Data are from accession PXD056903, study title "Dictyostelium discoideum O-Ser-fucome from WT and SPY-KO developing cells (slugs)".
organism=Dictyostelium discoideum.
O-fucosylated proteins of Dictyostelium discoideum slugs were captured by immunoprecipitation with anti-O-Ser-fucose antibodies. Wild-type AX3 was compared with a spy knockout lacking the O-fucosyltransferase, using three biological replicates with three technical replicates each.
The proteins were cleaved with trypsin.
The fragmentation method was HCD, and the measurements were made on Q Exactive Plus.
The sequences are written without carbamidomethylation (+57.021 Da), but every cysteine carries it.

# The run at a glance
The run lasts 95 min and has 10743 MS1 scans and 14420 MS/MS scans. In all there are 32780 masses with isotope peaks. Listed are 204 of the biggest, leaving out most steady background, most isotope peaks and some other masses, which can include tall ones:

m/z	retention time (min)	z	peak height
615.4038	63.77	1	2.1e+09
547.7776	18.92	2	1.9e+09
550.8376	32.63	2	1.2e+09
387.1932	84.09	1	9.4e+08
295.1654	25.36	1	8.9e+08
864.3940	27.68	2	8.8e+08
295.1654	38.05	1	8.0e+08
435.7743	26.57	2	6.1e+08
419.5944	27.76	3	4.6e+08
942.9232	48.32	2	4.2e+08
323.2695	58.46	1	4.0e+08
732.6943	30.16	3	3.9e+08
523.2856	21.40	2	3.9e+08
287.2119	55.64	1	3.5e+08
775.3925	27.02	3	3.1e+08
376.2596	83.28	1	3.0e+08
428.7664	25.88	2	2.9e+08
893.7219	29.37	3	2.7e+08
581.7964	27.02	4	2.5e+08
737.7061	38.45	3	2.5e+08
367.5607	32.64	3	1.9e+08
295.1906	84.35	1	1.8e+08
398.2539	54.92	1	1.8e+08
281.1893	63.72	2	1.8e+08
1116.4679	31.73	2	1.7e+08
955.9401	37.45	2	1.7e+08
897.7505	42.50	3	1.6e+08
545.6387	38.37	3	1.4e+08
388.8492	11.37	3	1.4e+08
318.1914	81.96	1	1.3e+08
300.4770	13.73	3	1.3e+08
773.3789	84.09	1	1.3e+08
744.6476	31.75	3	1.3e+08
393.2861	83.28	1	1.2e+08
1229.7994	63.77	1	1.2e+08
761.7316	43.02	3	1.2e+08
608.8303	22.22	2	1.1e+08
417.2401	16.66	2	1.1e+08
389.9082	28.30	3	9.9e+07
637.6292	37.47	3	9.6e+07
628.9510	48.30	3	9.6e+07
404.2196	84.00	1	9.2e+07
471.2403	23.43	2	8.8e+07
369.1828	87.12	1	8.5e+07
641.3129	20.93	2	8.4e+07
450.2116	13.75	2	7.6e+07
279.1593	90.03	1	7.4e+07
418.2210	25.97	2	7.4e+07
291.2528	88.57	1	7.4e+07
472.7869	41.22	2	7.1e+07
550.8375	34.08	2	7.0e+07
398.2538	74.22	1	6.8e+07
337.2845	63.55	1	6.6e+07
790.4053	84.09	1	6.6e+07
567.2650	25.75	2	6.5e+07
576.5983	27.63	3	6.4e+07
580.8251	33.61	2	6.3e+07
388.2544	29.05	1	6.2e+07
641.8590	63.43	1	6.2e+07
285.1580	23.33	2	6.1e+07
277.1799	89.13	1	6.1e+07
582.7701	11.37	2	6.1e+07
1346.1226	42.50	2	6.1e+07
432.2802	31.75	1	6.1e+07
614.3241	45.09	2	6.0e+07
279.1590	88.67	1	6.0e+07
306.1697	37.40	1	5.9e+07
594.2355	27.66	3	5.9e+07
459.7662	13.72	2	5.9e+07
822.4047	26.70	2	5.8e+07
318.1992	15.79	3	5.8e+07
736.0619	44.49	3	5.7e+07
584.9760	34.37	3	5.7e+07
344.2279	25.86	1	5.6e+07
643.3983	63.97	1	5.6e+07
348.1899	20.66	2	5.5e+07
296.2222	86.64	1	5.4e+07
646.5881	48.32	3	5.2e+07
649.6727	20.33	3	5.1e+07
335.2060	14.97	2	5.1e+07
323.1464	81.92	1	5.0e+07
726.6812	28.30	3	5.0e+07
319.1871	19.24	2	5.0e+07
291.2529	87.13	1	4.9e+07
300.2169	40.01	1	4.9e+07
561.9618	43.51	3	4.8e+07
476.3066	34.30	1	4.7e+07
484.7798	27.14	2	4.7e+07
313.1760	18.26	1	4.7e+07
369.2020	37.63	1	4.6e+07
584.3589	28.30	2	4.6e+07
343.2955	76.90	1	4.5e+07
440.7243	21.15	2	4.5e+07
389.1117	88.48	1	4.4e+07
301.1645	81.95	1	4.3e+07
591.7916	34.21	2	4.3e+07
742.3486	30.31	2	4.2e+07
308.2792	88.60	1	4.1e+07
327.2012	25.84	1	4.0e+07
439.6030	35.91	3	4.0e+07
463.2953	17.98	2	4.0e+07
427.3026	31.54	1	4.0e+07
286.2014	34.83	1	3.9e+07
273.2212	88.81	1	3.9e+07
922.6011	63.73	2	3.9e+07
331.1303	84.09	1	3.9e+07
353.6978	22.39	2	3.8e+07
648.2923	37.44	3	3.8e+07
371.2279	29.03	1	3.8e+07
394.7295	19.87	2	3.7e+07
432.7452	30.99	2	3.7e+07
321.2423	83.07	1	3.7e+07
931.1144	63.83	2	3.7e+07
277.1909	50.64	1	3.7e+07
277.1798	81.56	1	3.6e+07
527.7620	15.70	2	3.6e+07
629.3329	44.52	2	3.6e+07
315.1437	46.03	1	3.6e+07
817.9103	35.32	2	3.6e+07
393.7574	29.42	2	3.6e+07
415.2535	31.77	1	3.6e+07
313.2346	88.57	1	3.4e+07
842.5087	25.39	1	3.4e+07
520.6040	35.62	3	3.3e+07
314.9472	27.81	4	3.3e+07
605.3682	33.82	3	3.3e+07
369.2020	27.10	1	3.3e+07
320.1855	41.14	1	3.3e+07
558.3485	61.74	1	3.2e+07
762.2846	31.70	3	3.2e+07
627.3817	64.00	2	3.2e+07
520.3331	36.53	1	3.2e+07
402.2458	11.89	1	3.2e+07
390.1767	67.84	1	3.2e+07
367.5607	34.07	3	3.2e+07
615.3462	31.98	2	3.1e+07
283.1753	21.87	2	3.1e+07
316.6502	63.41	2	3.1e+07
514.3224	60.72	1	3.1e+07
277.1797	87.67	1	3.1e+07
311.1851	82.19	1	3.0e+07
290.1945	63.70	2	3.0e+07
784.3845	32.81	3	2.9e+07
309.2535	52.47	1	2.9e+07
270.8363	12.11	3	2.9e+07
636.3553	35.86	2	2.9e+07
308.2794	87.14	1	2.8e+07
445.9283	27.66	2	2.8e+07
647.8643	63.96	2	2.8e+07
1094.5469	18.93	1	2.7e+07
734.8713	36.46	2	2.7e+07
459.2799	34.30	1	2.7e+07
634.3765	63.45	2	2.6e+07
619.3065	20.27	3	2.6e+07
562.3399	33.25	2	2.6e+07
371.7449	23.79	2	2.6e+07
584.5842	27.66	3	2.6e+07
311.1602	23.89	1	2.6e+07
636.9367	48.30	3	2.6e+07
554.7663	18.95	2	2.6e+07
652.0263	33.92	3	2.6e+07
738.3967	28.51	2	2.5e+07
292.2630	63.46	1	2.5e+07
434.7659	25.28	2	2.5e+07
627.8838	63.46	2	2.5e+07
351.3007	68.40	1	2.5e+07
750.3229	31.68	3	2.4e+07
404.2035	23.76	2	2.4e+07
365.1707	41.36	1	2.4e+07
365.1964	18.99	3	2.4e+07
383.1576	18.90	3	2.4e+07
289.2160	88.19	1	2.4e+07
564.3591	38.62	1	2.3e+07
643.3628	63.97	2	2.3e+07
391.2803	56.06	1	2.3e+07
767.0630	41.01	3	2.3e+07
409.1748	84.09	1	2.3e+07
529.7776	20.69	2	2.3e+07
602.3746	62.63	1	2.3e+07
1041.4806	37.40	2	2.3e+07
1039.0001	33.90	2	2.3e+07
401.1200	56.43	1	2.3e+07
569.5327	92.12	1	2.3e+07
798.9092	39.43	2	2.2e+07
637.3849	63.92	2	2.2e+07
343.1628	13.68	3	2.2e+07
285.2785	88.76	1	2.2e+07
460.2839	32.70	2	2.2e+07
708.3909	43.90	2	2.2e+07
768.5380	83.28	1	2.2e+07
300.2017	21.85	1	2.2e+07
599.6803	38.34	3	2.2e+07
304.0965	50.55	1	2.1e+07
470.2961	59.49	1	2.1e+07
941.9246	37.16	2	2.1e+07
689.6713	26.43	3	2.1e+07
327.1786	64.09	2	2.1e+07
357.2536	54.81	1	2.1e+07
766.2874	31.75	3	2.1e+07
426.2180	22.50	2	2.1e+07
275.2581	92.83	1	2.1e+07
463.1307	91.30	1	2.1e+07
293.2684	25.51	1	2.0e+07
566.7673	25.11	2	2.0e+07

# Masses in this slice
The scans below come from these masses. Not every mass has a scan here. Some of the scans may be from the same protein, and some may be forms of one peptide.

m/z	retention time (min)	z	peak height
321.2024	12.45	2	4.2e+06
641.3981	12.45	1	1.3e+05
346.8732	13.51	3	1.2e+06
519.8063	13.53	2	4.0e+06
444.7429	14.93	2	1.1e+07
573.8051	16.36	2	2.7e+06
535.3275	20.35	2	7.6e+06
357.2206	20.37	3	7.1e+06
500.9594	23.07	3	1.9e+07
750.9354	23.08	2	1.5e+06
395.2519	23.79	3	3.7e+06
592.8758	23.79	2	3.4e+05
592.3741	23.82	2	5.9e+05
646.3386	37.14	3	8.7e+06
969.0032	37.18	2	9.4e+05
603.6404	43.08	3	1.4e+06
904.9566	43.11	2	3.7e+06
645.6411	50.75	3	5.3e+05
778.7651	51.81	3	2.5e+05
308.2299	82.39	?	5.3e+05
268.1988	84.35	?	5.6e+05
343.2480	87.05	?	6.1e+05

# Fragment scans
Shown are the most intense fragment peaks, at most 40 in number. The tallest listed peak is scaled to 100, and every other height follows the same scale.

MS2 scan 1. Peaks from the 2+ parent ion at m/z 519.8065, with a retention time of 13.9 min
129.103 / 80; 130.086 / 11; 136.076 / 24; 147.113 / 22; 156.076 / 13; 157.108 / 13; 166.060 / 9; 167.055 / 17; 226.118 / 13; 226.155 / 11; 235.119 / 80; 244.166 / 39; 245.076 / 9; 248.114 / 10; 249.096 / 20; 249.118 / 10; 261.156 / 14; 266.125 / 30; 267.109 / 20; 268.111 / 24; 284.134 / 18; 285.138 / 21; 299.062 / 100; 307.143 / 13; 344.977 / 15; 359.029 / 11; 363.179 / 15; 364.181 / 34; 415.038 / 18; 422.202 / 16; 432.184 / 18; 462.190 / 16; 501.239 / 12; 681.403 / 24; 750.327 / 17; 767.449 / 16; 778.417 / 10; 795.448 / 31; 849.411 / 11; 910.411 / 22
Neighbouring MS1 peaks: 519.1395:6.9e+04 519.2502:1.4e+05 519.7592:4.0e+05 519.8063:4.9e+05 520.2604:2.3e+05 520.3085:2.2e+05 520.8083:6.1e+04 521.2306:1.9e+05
Peak assignments: {"y1": 147.11, "y2": 244.17, "b6": 681.40, "b7": 795.45, "y1-H2O": 129.10, "y1-NH3": 130.09, "y2-H2O": 226.16, "y7-H2O": 767.45, "b7-NH3": 778.42}
Proposed peptides:
1. RPVTLNNPK (prob. 90%)
Source protein: Large ribosomal subunit protein uL23 (rpl23a, Q54BQ3)

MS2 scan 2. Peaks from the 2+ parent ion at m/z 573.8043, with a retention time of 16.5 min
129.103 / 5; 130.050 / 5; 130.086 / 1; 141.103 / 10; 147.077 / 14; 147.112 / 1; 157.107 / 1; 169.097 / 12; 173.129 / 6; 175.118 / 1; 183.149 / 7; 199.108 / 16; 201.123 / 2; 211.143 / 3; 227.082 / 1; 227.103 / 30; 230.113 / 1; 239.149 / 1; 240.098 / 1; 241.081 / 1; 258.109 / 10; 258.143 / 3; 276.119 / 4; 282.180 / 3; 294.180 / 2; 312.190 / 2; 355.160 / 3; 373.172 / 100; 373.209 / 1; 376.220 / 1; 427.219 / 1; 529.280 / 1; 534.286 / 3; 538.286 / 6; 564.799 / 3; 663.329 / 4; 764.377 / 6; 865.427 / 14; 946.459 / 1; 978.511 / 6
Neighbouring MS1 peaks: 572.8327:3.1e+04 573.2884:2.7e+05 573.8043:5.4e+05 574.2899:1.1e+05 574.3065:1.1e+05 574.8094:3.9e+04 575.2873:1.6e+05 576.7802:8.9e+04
Peak assignments: {"y1": 147.11, "y3": 376.22, "y5": 534.29, "y6": 663.33, "y7": 764.38, "y8": 865.43, "y9": 978.51, "y10^2": 538.29, "b2": 169.10, "b3": 282.18, "y1-H2O": 129.10, "y1-NH3": 130.09, "y2-NH3": 258.14, "y10-H2O^2": 529.28, "a2": 141.10, "parent-H2O^2": 564.80, "int. PLT-H2O": 294.18, "int. PLT": 312.19}
Proposed peptides:
1. APLTTESATQK (prob. 99%)
Source protein: Large ribosomal subunit protein uL23 (rpl23a, Q54BQ3)

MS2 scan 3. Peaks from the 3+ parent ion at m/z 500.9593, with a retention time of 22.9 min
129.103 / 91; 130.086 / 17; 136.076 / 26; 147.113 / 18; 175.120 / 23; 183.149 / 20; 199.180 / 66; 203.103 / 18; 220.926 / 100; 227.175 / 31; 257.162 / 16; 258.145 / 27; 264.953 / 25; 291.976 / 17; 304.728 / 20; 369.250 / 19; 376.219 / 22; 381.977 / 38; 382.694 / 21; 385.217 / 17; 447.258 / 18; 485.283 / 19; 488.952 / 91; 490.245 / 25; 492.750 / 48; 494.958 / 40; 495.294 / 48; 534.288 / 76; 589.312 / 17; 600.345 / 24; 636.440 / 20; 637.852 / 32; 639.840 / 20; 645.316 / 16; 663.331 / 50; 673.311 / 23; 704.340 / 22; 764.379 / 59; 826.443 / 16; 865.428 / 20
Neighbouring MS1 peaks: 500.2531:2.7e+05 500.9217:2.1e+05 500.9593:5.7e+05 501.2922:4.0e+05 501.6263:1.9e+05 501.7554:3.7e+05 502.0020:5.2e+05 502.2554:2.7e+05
Against scan 2, the neutral mass is about 354.26 Da heavier. Shared peaks include scan 2's y1, y3, y5, y6, y7 and y8. Shifted by that mass: that scan's b3 to 636.44 (b6 here).
Peak assignments: {"y1": 147.11, "y3": 376.22, "y4": 447.26, "y5": 534.29, "y6": 663.33, "y7": 764.38, "y7^2": 382.69, "y8": 865.43, "y12^2": 637.85, "b2": 227.18, "b6": 636.44, "b7^2": 369.25, "y1-H2O": 129.10, "y1-NH3": 130.09, "y2-H2O": 257.16, "y2-NH3": 258.15, "y6-H2O": 645.32, "a2": 199.18, "parent-H2O^3": 494.96, "int. TT": 203.10, "parent-H2O^3 13C": 495.29}
Proposed peptides:
1. ILKAPLTTESATQK (prob. 99%)
Source protein: Large ribosomal subunit protein uL23 (rpl23a, Q54BQ3)

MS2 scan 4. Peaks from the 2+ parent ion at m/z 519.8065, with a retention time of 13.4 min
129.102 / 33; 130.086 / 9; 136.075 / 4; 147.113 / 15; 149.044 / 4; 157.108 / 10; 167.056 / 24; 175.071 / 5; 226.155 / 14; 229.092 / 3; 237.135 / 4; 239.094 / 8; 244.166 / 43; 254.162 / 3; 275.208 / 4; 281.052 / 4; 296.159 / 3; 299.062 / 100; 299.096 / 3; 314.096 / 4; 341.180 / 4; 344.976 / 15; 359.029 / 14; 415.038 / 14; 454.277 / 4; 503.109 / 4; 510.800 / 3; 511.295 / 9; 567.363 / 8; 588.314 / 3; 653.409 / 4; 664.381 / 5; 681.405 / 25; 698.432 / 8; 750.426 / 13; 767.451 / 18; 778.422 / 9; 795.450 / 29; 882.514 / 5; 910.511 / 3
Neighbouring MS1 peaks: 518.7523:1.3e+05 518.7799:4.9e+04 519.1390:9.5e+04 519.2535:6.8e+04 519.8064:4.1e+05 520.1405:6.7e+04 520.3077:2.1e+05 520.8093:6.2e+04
Same precursor as scan 1. The peaks in common include that scan's b6, b7, y1 and y2.
Peak assignments: {"y1": 147.11, "y2": 244.17, "y8": 882.51, "b2": 254.16, "b4": 454.28, "b5": 567.36, "b6": 681.41, "b7": 795.45, "y1-H2O": 129.10, "y1-NH3": 130.09, "y2-H2O": 226.16, "y3-NH3": 341.18, "y7-H2O": 767.45, "b2-NH3": 237.14, "b6-NH3": 664.38, "b7-NH3": 778.42, "a6": 653.41, "parent-H2O^2": 510.80, "parent-NH3^2": 511.30}
Proposed peptides:
1. RPVTLNNPK (prob. 99%)
Source protein: Large ribosomal subunit protein uL23 (rpl23a, Q54BQ3)

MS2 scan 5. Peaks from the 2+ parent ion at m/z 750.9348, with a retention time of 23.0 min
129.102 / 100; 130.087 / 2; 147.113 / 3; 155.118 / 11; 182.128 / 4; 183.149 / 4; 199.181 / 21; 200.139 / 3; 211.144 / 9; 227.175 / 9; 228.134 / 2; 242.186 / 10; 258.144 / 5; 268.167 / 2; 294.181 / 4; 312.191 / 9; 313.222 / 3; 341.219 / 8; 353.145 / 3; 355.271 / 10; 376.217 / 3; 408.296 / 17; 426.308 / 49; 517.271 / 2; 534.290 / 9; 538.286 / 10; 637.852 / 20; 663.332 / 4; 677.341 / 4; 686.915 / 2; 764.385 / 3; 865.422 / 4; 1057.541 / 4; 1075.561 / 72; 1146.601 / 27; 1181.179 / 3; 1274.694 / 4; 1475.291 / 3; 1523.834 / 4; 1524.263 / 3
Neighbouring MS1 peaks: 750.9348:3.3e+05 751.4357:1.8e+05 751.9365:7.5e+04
The same neutral mass as scan 3, in a different charge state and at about the same time. Recurring here: scan 3's b2, y1, y3, y5, y6, y7, y8 and y12^2.
Peak assignments: {"y1": 147.11, "y3": 376.22, "y5": 534.29, "y6": 663.33, "y7": 764.39, "y8": 865.42, "y10": 1075.56, "y10^2": 538.29, "y11": 1146.60, "y12": 1274.69, "y12^2": 637.85, "b2": 227.18, "b3": 355.27, "b4": 426.31, "y1-H2O": 129.10, "y1-NH3": 130.09, "y2-NH3": 258.14, "y10-H2O": 1057.54, "b4-H2O": 408.30, "a2": 199.18, "int. PL-CO": 183.15, "int. KA": 200.14, "int. PL": 211.14, "int. LK": 242.19, "int. PLT-H2O": 294.18, "int. PLT": 312.19, "int. LKA": 313.22}
Proposed peptides:
1. ILKAPLTTESATQK (prob. 99%)
Source protein: Large ribosomal subunit protein uL23 (rpl23a, Q54BQ3)

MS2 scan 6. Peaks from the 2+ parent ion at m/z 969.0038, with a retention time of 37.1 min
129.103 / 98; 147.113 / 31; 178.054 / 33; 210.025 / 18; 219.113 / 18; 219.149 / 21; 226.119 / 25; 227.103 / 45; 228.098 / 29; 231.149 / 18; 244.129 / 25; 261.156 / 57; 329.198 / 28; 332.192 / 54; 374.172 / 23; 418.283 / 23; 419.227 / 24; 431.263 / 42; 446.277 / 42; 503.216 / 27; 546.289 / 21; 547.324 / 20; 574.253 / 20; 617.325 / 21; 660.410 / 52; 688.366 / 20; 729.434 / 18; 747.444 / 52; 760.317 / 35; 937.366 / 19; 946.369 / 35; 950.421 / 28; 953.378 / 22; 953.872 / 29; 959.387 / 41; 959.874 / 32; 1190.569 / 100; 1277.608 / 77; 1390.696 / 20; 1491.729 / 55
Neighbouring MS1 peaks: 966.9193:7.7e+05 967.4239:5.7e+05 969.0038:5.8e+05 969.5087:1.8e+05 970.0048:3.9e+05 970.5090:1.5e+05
Peak assignments: {"y1": 147.11, "y2": 261.16, "y3": 332.19, "y4": 431.26, "y5": 546.29, "y6": 617.33, "y7": 688.37, "y11": 1190.57, "y12": 1277.61, "y13": 1390.70, "y14": 1491.73, "b4": 446.28, "b5": 547.32, "b6": 660.41, "b7": 747.44, "y1-H2O": 129.10, "y2-NH3": 244.13, "b3-H2O": 329.20, "b7-H2O": 729.43, "a4": 418.28, "int. AF": 219.11, "int. PE": 227.10, "int. PEF": 374.17, "int. AFVT": 419.23, "int. PEFE": 503.22, "int. PEFEA": 574.25}
Proposed peptides:
1. KAFVTLSPEFEAADVANK (prob. 99%)
Source protein: Large ribosomal subunit protein uL23 (rpl23a, Q54BQ3)

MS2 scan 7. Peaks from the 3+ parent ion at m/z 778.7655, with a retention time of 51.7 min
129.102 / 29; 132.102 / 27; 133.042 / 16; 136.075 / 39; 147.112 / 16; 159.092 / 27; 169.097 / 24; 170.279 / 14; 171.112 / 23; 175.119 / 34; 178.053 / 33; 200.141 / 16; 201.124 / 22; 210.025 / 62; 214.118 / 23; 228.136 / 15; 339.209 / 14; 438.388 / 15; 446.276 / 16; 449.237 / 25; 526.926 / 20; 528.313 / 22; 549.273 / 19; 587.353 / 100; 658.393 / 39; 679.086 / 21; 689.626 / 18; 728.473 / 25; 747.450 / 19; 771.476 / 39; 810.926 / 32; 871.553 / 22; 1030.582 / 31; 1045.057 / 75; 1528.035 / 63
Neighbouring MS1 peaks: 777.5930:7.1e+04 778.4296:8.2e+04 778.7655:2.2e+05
Peak assignments: {"y1": 132.10, "y7": 728.47, "b2": 200.14, "b4": 446.28, "b7": 747.45, "b20^2": 1045.06}
Proposed peptides:
1. KAFVTLSPEFEAADVANKIGLI as its M+1 isotope (prob. 90%)
Source protein: Large ribosomal subunit protein uL23 (rpl23a, Q54BQ3)

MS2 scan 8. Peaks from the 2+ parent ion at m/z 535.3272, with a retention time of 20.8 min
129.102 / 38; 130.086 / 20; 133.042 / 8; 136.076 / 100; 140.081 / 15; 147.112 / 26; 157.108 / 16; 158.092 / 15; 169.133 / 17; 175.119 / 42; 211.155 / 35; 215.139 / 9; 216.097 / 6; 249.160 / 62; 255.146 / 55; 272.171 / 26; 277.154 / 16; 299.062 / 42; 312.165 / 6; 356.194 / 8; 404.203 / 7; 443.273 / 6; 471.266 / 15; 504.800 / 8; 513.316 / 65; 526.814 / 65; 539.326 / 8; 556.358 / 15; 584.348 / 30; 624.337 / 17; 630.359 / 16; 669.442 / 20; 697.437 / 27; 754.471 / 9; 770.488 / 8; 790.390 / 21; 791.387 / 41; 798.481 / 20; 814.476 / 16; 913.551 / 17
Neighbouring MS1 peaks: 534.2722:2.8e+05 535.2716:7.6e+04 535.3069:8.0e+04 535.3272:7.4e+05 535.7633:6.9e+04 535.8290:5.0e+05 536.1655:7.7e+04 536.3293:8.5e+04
Peak assignments: {"y1": 175.12, "y2": 272.17, "y7": 814.48, "y8": 913.55, "b4": 471.27, "b5": 584.35, "b6": 697.44, "b7": 798.48, "y1-H2O": 157.11, "y1-NH3": 158.09, "y2-NH3": 255.15, "y3-NH3": 356.19, "a4": 443.27, "a5": 556.36, "a6": 669.44, "a7": 770.49, "parent-NH3^2": 526.81}
Proposed peptides:
1. RVNTLITPR (prob. 99%)
Source protein: Large ribosomal subunit protein uL23 (rpl23a, Q54BQ3)

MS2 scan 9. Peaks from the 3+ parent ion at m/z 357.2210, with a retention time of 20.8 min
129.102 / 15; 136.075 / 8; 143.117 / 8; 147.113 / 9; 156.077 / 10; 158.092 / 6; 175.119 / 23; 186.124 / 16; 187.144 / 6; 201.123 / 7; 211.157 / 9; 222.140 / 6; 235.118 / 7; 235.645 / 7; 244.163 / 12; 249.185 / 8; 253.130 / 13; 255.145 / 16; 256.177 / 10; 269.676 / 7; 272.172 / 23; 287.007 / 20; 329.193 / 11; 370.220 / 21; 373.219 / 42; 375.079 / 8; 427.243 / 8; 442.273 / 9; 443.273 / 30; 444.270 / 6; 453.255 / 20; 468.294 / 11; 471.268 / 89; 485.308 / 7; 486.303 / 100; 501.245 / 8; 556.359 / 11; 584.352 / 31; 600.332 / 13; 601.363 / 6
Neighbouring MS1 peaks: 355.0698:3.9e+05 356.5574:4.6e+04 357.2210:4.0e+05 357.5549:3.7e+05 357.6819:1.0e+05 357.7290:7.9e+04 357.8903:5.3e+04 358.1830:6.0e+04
Same neutral mass as scan 8, in a different charge state and at about the same time. Shared peaks include that scan's b4, b5, y1 and y2.
Peak assignments: {"y1": 175.12, "y2": 272.17, "y3": 373.22, "y4": 486.30, "b2": 256.18, "b3": 370.22, "b4": 471.27, "b5": 584.35, "y1-NH3": 158.09, "y2-NH3": 255.15, "y4-H2O": 468.29, "b4-H2O": 453.26, "a4": 443.27, "a5": 556.36}
Proposed peptides:
1. RVNTLITPR (prob. 99%)
Source protein: Large ribosomal subunit protein uL23 (rpl23a, Q54BQ3)

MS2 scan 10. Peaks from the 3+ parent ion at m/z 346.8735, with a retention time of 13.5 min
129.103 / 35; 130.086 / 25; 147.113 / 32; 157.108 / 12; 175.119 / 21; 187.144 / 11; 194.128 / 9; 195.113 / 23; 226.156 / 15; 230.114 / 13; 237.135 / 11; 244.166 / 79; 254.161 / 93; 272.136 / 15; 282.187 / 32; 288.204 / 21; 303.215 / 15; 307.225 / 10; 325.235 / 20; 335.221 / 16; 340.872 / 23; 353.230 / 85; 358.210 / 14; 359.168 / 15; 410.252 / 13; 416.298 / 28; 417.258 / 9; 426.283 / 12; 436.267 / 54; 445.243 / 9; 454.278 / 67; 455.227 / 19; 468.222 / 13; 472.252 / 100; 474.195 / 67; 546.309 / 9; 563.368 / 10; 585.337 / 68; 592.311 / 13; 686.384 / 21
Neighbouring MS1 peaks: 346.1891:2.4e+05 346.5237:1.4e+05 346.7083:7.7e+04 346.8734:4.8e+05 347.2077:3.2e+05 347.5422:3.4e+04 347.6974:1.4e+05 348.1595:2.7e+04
Same neutral mass as scan 4, at another charge and at about the same time. Recurring here: scan 4's b2, b4, y1 and y2.
Peak assignments: {"y1": 147.11, "y2": 244.17, "y3": 358.21, "y4": 472.25, "y5": 585.34, "y6": 686.38, "b2": 254.16, "b3": 353.23, "b4": 454.28, "y1-H2O": 129.10, "y1-NH3": 130.09, "y2-H2O": 226.16, "y4-NH3": 455.23, "b2-NH3": 237.14, "b3-H2O": 335.22, "b4-H2O": 436.27, "a3": 325.24, "a4": 426.28, "parent-H2O^3": 340.87}
Proposed peptides:
1. RPVTLNNPK (prob. 99%)
Source protein: Large ribosomal subunit protein uL23 (rpl23a, Q54BQ3)
Likely co-fragmented peptide: RDSDFIRK, 3+, precursor 346.19. Ions: b2 272.14, y2 303.22, b3 359.17, y3 416.30, b4 474.20, y4 563.37

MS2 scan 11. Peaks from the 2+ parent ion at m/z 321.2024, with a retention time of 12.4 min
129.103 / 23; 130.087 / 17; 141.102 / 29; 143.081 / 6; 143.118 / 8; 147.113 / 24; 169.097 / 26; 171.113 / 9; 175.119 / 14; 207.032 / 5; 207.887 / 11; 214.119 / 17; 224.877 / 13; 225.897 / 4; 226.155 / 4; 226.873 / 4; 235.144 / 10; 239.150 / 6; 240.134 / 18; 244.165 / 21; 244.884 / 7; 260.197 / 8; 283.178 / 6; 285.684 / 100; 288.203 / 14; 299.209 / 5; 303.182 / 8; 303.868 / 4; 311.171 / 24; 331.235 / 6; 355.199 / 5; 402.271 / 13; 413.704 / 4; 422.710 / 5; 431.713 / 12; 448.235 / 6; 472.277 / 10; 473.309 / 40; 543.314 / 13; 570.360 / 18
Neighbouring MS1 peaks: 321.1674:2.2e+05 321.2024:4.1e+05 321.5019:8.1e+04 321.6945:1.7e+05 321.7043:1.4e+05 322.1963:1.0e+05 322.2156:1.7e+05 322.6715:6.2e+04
Peak assignments: {"y1": 147.11, "y2": 260.20, "y3": 331.24, "y4": 402.27, "y5": 473.31, "y6": 570.36, "y6^2": 285.68, "b2": 169.10, "b3": 240.13, "b4": 311.17, "y1-H2O": 129.10, "y1-NH3": 130.09, "a2": 141.10, "a4": 283.18, "int. AA": 143.08, "int. AAA": 214.12}
Proposed peptides:
1. APAAAIK (prob. 99%)
Source protein: Large ribosomal subunit protein uL23 (rpl23a, Q54BQ3)

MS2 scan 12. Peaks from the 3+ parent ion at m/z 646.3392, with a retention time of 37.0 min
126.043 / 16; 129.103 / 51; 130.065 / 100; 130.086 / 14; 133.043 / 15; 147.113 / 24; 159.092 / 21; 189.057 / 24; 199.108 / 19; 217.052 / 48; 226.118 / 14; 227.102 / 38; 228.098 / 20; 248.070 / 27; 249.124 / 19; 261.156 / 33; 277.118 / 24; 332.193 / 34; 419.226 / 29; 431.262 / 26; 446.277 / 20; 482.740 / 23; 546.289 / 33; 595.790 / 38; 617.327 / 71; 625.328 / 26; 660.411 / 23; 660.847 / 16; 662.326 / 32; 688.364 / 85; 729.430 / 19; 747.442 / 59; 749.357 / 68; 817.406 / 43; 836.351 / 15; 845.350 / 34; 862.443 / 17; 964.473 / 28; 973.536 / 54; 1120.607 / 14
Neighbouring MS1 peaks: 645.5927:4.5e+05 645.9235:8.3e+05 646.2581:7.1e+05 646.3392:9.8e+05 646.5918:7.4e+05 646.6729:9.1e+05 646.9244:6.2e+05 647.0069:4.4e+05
The same neutral mass as scan 6, in a different charge state and at about the same time. Shared peaks include scan 6's b7, y1, y2, y3, y4, y5, y6 and y7.
Peak assignments: {"y1": 147.11, "y2": 261.16, "y3": 332.19, "y4": 431.26, "y5": 546.29, "y6": 617.33, "y7": 688.36, "y8": 817.41, "y9": 964.47, "y9^2": 482.74, "y11^2": 595.79, "b4": 446.28, "b6": 660.41, "b7": 747.44, "b9": 973.54, "b10": 1120.61, "b11^2": 625.33, "b12^2": 660.85, "y1-H2O": 129.10, "y1-NH3": 130.09, "b7-H2O": 729.43, "int. PE-CO": 199.11, "int. PE": 227.10, "int. EF-CO": 249.12, "int. EF": 277.12}
Proposed peptides:
1. KAFVTLSPEFEAADVANK (prob. 99%)
Source protein: Large ribosomal subunit protein uL23 (rpl23a, Q54BQ3)

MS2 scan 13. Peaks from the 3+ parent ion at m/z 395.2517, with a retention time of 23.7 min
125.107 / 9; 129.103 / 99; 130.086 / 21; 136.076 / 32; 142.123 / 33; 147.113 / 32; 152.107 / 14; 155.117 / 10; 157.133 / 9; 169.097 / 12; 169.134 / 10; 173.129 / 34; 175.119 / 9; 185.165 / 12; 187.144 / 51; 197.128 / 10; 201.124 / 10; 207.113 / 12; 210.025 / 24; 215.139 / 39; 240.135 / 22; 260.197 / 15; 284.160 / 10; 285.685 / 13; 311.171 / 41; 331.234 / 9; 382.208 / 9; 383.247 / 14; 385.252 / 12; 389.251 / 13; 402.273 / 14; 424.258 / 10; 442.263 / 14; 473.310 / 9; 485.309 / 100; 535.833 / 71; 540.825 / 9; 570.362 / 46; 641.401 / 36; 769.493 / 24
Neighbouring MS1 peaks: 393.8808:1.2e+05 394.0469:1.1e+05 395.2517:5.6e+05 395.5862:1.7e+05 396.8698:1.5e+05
Compared with scan 11, this peptide measures about 542.34 Da heavier. The peaks in common include that scan's y1, y2, y3, y4, y5, y6 and y6^2.
Peak assignments: {"y1": 147.11, "y2": 260.20, "y3": 331.23, "y4": 402.27, "y5": 473.31, "y6": 570.36, "y6^2": 285.69, "y7": 641.40, "y8": 769.49, "y8^2": 385.25, "y10^2": 485.31, "y11^2": 535.83, "b2": 215.14, "y1-H2O": 129.10, "y1-NH3": 130.09, "b2-H2O": 197.13, "b3-H2O": 284.16, "a2": 187.14, "parent-H2O^3": 389.25, "int. AP": 169.10, "int. SI-CO": 173.13, "int. SI": 201.12, "int. APA": 240.14, "int. APAA": 311.17, "int. PAAAI": 424.26}
Proposed peptides:
1. LTSIKAPAAAIK (prob. 99%)
Source protein: Large ribosomal subunit protein uL23 (rpl23a, Q54BQ3)

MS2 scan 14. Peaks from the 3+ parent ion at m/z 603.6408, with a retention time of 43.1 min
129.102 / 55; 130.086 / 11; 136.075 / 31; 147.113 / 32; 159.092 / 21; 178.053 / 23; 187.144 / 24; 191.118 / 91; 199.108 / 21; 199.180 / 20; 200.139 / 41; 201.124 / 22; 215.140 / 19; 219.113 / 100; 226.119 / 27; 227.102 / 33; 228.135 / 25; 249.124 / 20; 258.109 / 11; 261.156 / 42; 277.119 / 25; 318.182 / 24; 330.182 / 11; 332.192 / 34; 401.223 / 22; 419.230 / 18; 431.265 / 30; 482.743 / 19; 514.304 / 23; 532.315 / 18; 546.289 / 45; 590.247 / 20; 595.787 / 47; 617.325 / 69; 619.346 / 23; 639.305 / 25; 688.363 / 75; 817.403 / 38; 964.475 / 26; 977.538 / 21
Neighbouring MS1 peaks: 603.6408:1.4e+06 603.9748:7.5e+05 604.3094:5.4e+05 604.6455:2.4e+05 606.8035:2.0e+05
Against scan 6, this peptide measures about 128.09 Da lighter. Recurring here: scan 6's y1, y2, y3, y4, y5, y6 and y7. Moved by the same mass: scan 6's b4 to 318.18 (b3 here), b5 to 419.23 (b4 here), b6 to 532.32 (b5 here), b7 to 619.35 (b6 here).
Peak assignments: {"y1": 147.11, "y2": 261.16, "y3": 332.19, "y4": 431.27, "y5": 546.29, "y6": 617.33, "y7": 688.36, "y8": 817.40, "y9": 964.48, "y9^2": 482.74, "y11^2": 595.79, "y12^2": 639.31, "b2": 219.11, "b3": 318.18, "b4": 419.23, "b5": 532.32, "b6": 619.35, "y1-H2O": 129.10, "y1-NH3": 130.09, "b4-H2O": 401.22, "b5-H2O": 514.30, "a2": 191.12, "int. TL-CO": 187.14, "int. PE-CO": 199.11, "int. VT": 201.12, "int. TL": 215.14, "int. PE": 227.10, "int. EF-CO": 249.12, "int. AAD": 258.11, "int. EF": 277.12}
Proposed peptides:
1. AFVTLSPEFEAADVANK (prob. 99%)
Source protein: Large ribosomal subunit protein uL23 (rpl23a, Q54BQ3)

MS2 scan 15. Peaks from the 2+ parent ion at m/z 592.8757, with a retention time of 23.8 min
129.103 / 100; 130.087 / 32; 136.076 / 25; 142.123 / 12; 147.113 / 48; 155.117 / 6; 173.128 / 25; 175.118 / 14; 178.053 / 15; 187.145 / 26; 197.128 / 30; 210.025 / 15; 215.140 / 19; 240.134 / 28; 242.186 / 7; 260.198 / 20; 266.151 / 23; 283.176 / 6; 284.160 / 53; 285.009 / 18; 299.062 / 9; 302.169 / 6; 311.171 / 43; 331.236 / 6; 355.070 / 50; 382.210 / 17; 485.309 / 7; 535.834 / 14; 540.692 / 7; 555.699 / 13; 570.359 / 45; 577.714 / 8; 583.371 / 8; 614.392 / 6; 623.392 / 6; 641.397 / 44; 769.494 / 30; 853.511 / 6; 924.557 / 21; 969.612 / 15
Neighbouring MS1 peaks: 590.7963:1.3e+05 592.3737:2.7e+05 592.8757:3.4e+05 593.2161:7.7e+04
Peak assignments: {"y1": 147.11, "y2": 260.20, "y3": 331.24, "y6": 570.36, "y7": 641.40, "y8": 769.49, "y10": 969.61, "y10^2": 485.31, "y11^2": 535.83, "b2": 215.14, "b3": 302.17, "b6": 614.39, "b9": 853.51, "b10": 924.56, "y1-H2O": 129.10, "y1-NH3": 130.09, "y2-H2O": 242.19, "b2-H2O": 197.13, "b3-H2O": 284.16, "a2": 187.15, "parent-H2O^2": 583.37, "int. APA": 240.13, "int. APAA": 311.17}
Proposed peptides:
1. LTSIKAPAAAIK as its M+1 isotope (prob. 99%)
Source protein: Large ribosomal subunit protein uL23 (rpl23a, Q54BQ3)

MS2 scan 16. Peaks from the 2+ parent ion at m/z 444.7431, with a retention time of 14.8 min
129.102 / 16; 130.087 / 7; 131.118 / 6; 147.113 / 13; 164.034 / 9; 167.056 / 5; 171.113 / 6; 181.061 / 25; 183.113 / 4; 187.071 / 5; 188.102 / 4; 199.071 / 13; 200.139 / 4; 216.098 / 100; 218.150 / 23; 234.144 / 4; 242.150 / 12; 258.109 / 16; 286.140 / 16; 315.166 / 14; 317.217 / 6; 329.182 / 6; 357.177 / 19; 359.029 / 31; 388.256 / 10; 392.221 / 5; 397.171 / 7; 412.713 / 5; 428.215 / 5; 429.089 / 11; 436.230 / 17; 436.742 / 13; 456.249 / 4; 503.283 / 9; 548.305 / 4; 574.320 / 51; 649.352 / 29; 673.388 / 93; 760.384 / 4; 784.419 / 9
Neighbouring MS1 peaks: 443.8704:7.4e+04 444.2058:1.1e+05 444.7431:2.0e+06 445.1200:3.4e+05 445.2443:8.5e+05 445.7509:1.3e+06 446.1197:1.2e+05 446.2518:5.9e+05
Peak assignments: {"y1": 147.11, "y2": 218.15, "y3": 317.22, "y4": 388.26, "y5": 503.28, "y6": 574.32, "y7": 673.39, "b2": 216.10, "b3": 315.17, "y1-H2O": 129.10, "y1-NH3": 130.09, "y2-H2O": 200.14, "y8-NH3": 784.42, "y8-H2O^2": 392.22, "b2-NH3": 199.07, "a2": 188.10, "parent-NH3^2": 436.23, "int. VA": 171.11, "int. AD": 187.07, "int. AVA": 242.15, "int. ADA": 258.11, "int. VAD": 286.14, "int. VADA": 357.18}
Proposed peptides:
1. SQVADAVAK (prob. 99%)
Source protein: Large ribosomal subunit protein uL23 (rpl23a, Q54BQ3)

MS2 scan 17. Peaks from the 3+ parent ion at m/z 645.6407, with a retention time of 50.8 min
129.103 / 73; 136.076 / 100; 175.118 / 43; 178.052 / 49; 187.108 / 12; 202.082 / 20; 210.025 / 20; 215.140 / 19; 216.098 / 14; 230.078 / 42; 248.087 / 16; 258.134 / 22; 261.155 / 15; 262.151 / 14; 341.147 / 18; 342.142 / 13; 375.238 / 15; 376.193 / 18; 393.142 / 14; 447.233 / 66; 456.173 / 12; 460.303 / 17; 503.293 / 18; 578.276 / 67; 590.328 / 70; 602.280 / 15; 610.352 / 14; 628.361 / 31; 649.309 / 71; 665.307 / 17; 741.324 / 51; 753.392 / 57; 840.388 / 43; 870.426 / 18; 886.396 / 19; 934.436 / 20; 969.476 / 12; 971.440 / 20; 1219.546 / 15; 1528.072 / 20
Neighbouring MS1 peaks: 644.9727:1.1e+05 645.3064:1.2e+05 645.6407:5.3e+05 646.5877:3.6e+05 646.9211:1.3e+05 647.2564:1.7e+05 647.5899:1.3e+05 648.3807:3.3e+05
Peak assignments: {"y2": 261.16, "y6": 741.32, "y7": 840.39, "y8": 971.44, "y10": 1219.55, "b6": 602.28, "y1-H2O": 129.10, "a2": 215.14}
Proposed peptides:
1. IEGSNTITFMVDM[Oxidation]FANK as its M+1 isotope (prob. 90%)
Source protein: Large ribosomal subunit protein uL23 (rpl23a, Q54BQ3)

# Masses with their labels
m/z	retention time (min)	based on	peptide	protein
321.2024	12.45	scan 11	APAAAIK	rpl23a
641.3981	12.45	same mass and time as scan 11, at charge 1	APAAAIK	rpl23a
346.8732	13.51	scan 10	RPVTLNNPK	rpl23a
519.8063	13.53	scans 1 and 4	RPVTLNNPK	rpl23a
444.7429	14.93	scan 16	SQVADAVAK	rpl23a
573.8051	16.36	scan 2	APLTTESATQK	rpl23a
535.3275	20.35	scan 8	RVNTLITPR	rpl23a
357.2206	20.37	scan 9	RVNTLITPR	rpl23a
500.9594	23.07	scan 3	ILKAPLTTESATQK	rpl23a
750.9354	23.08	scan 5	ILKAPLTTESATQK	rpl23a
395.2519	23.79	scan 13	LTSIKAPAAAIK	rpl23a
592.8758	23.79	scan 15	LTSIKAPAAAIK as its M+1 isotope	rpl23a
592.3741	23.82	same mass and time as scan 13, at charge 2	LTSIKAPAAAIK	rpl23a
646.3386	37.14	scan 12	KAFVTLSPEFEAADVANK	rpl23a
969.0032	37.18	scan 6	KAFVTLSPEFEAADVANK	rpl23a
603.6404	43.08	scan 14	AFVTLSPEFEAADVANK	rpl23a
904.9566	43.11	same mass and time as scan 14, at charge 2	AFVTLSPEFEAADVANK	rpl23a
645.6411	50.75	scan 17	IEGSNTITFMVDM[Oxidation]FANK as its M+1 isotope	rpl23a
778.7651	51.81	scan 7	KAFVTLSPEFEAADVANKIGLI as its M+1 isotope	rpl23a
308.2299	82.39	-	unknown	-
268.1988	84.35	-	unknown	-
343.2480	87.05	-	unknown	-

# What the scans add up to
- Scans 1, 2, 3, 4, 5, 6, 7, 8, 9, 10, 11, 12, 13, 14, 15, 16 and 17: 11 peptides of Large ribosomal subunit protein uL23 (rpl23a, Q54BQ3). These scans cover residues 22-33, 61-69, 89-128, 136-144 and 148-169 of its 169 residues.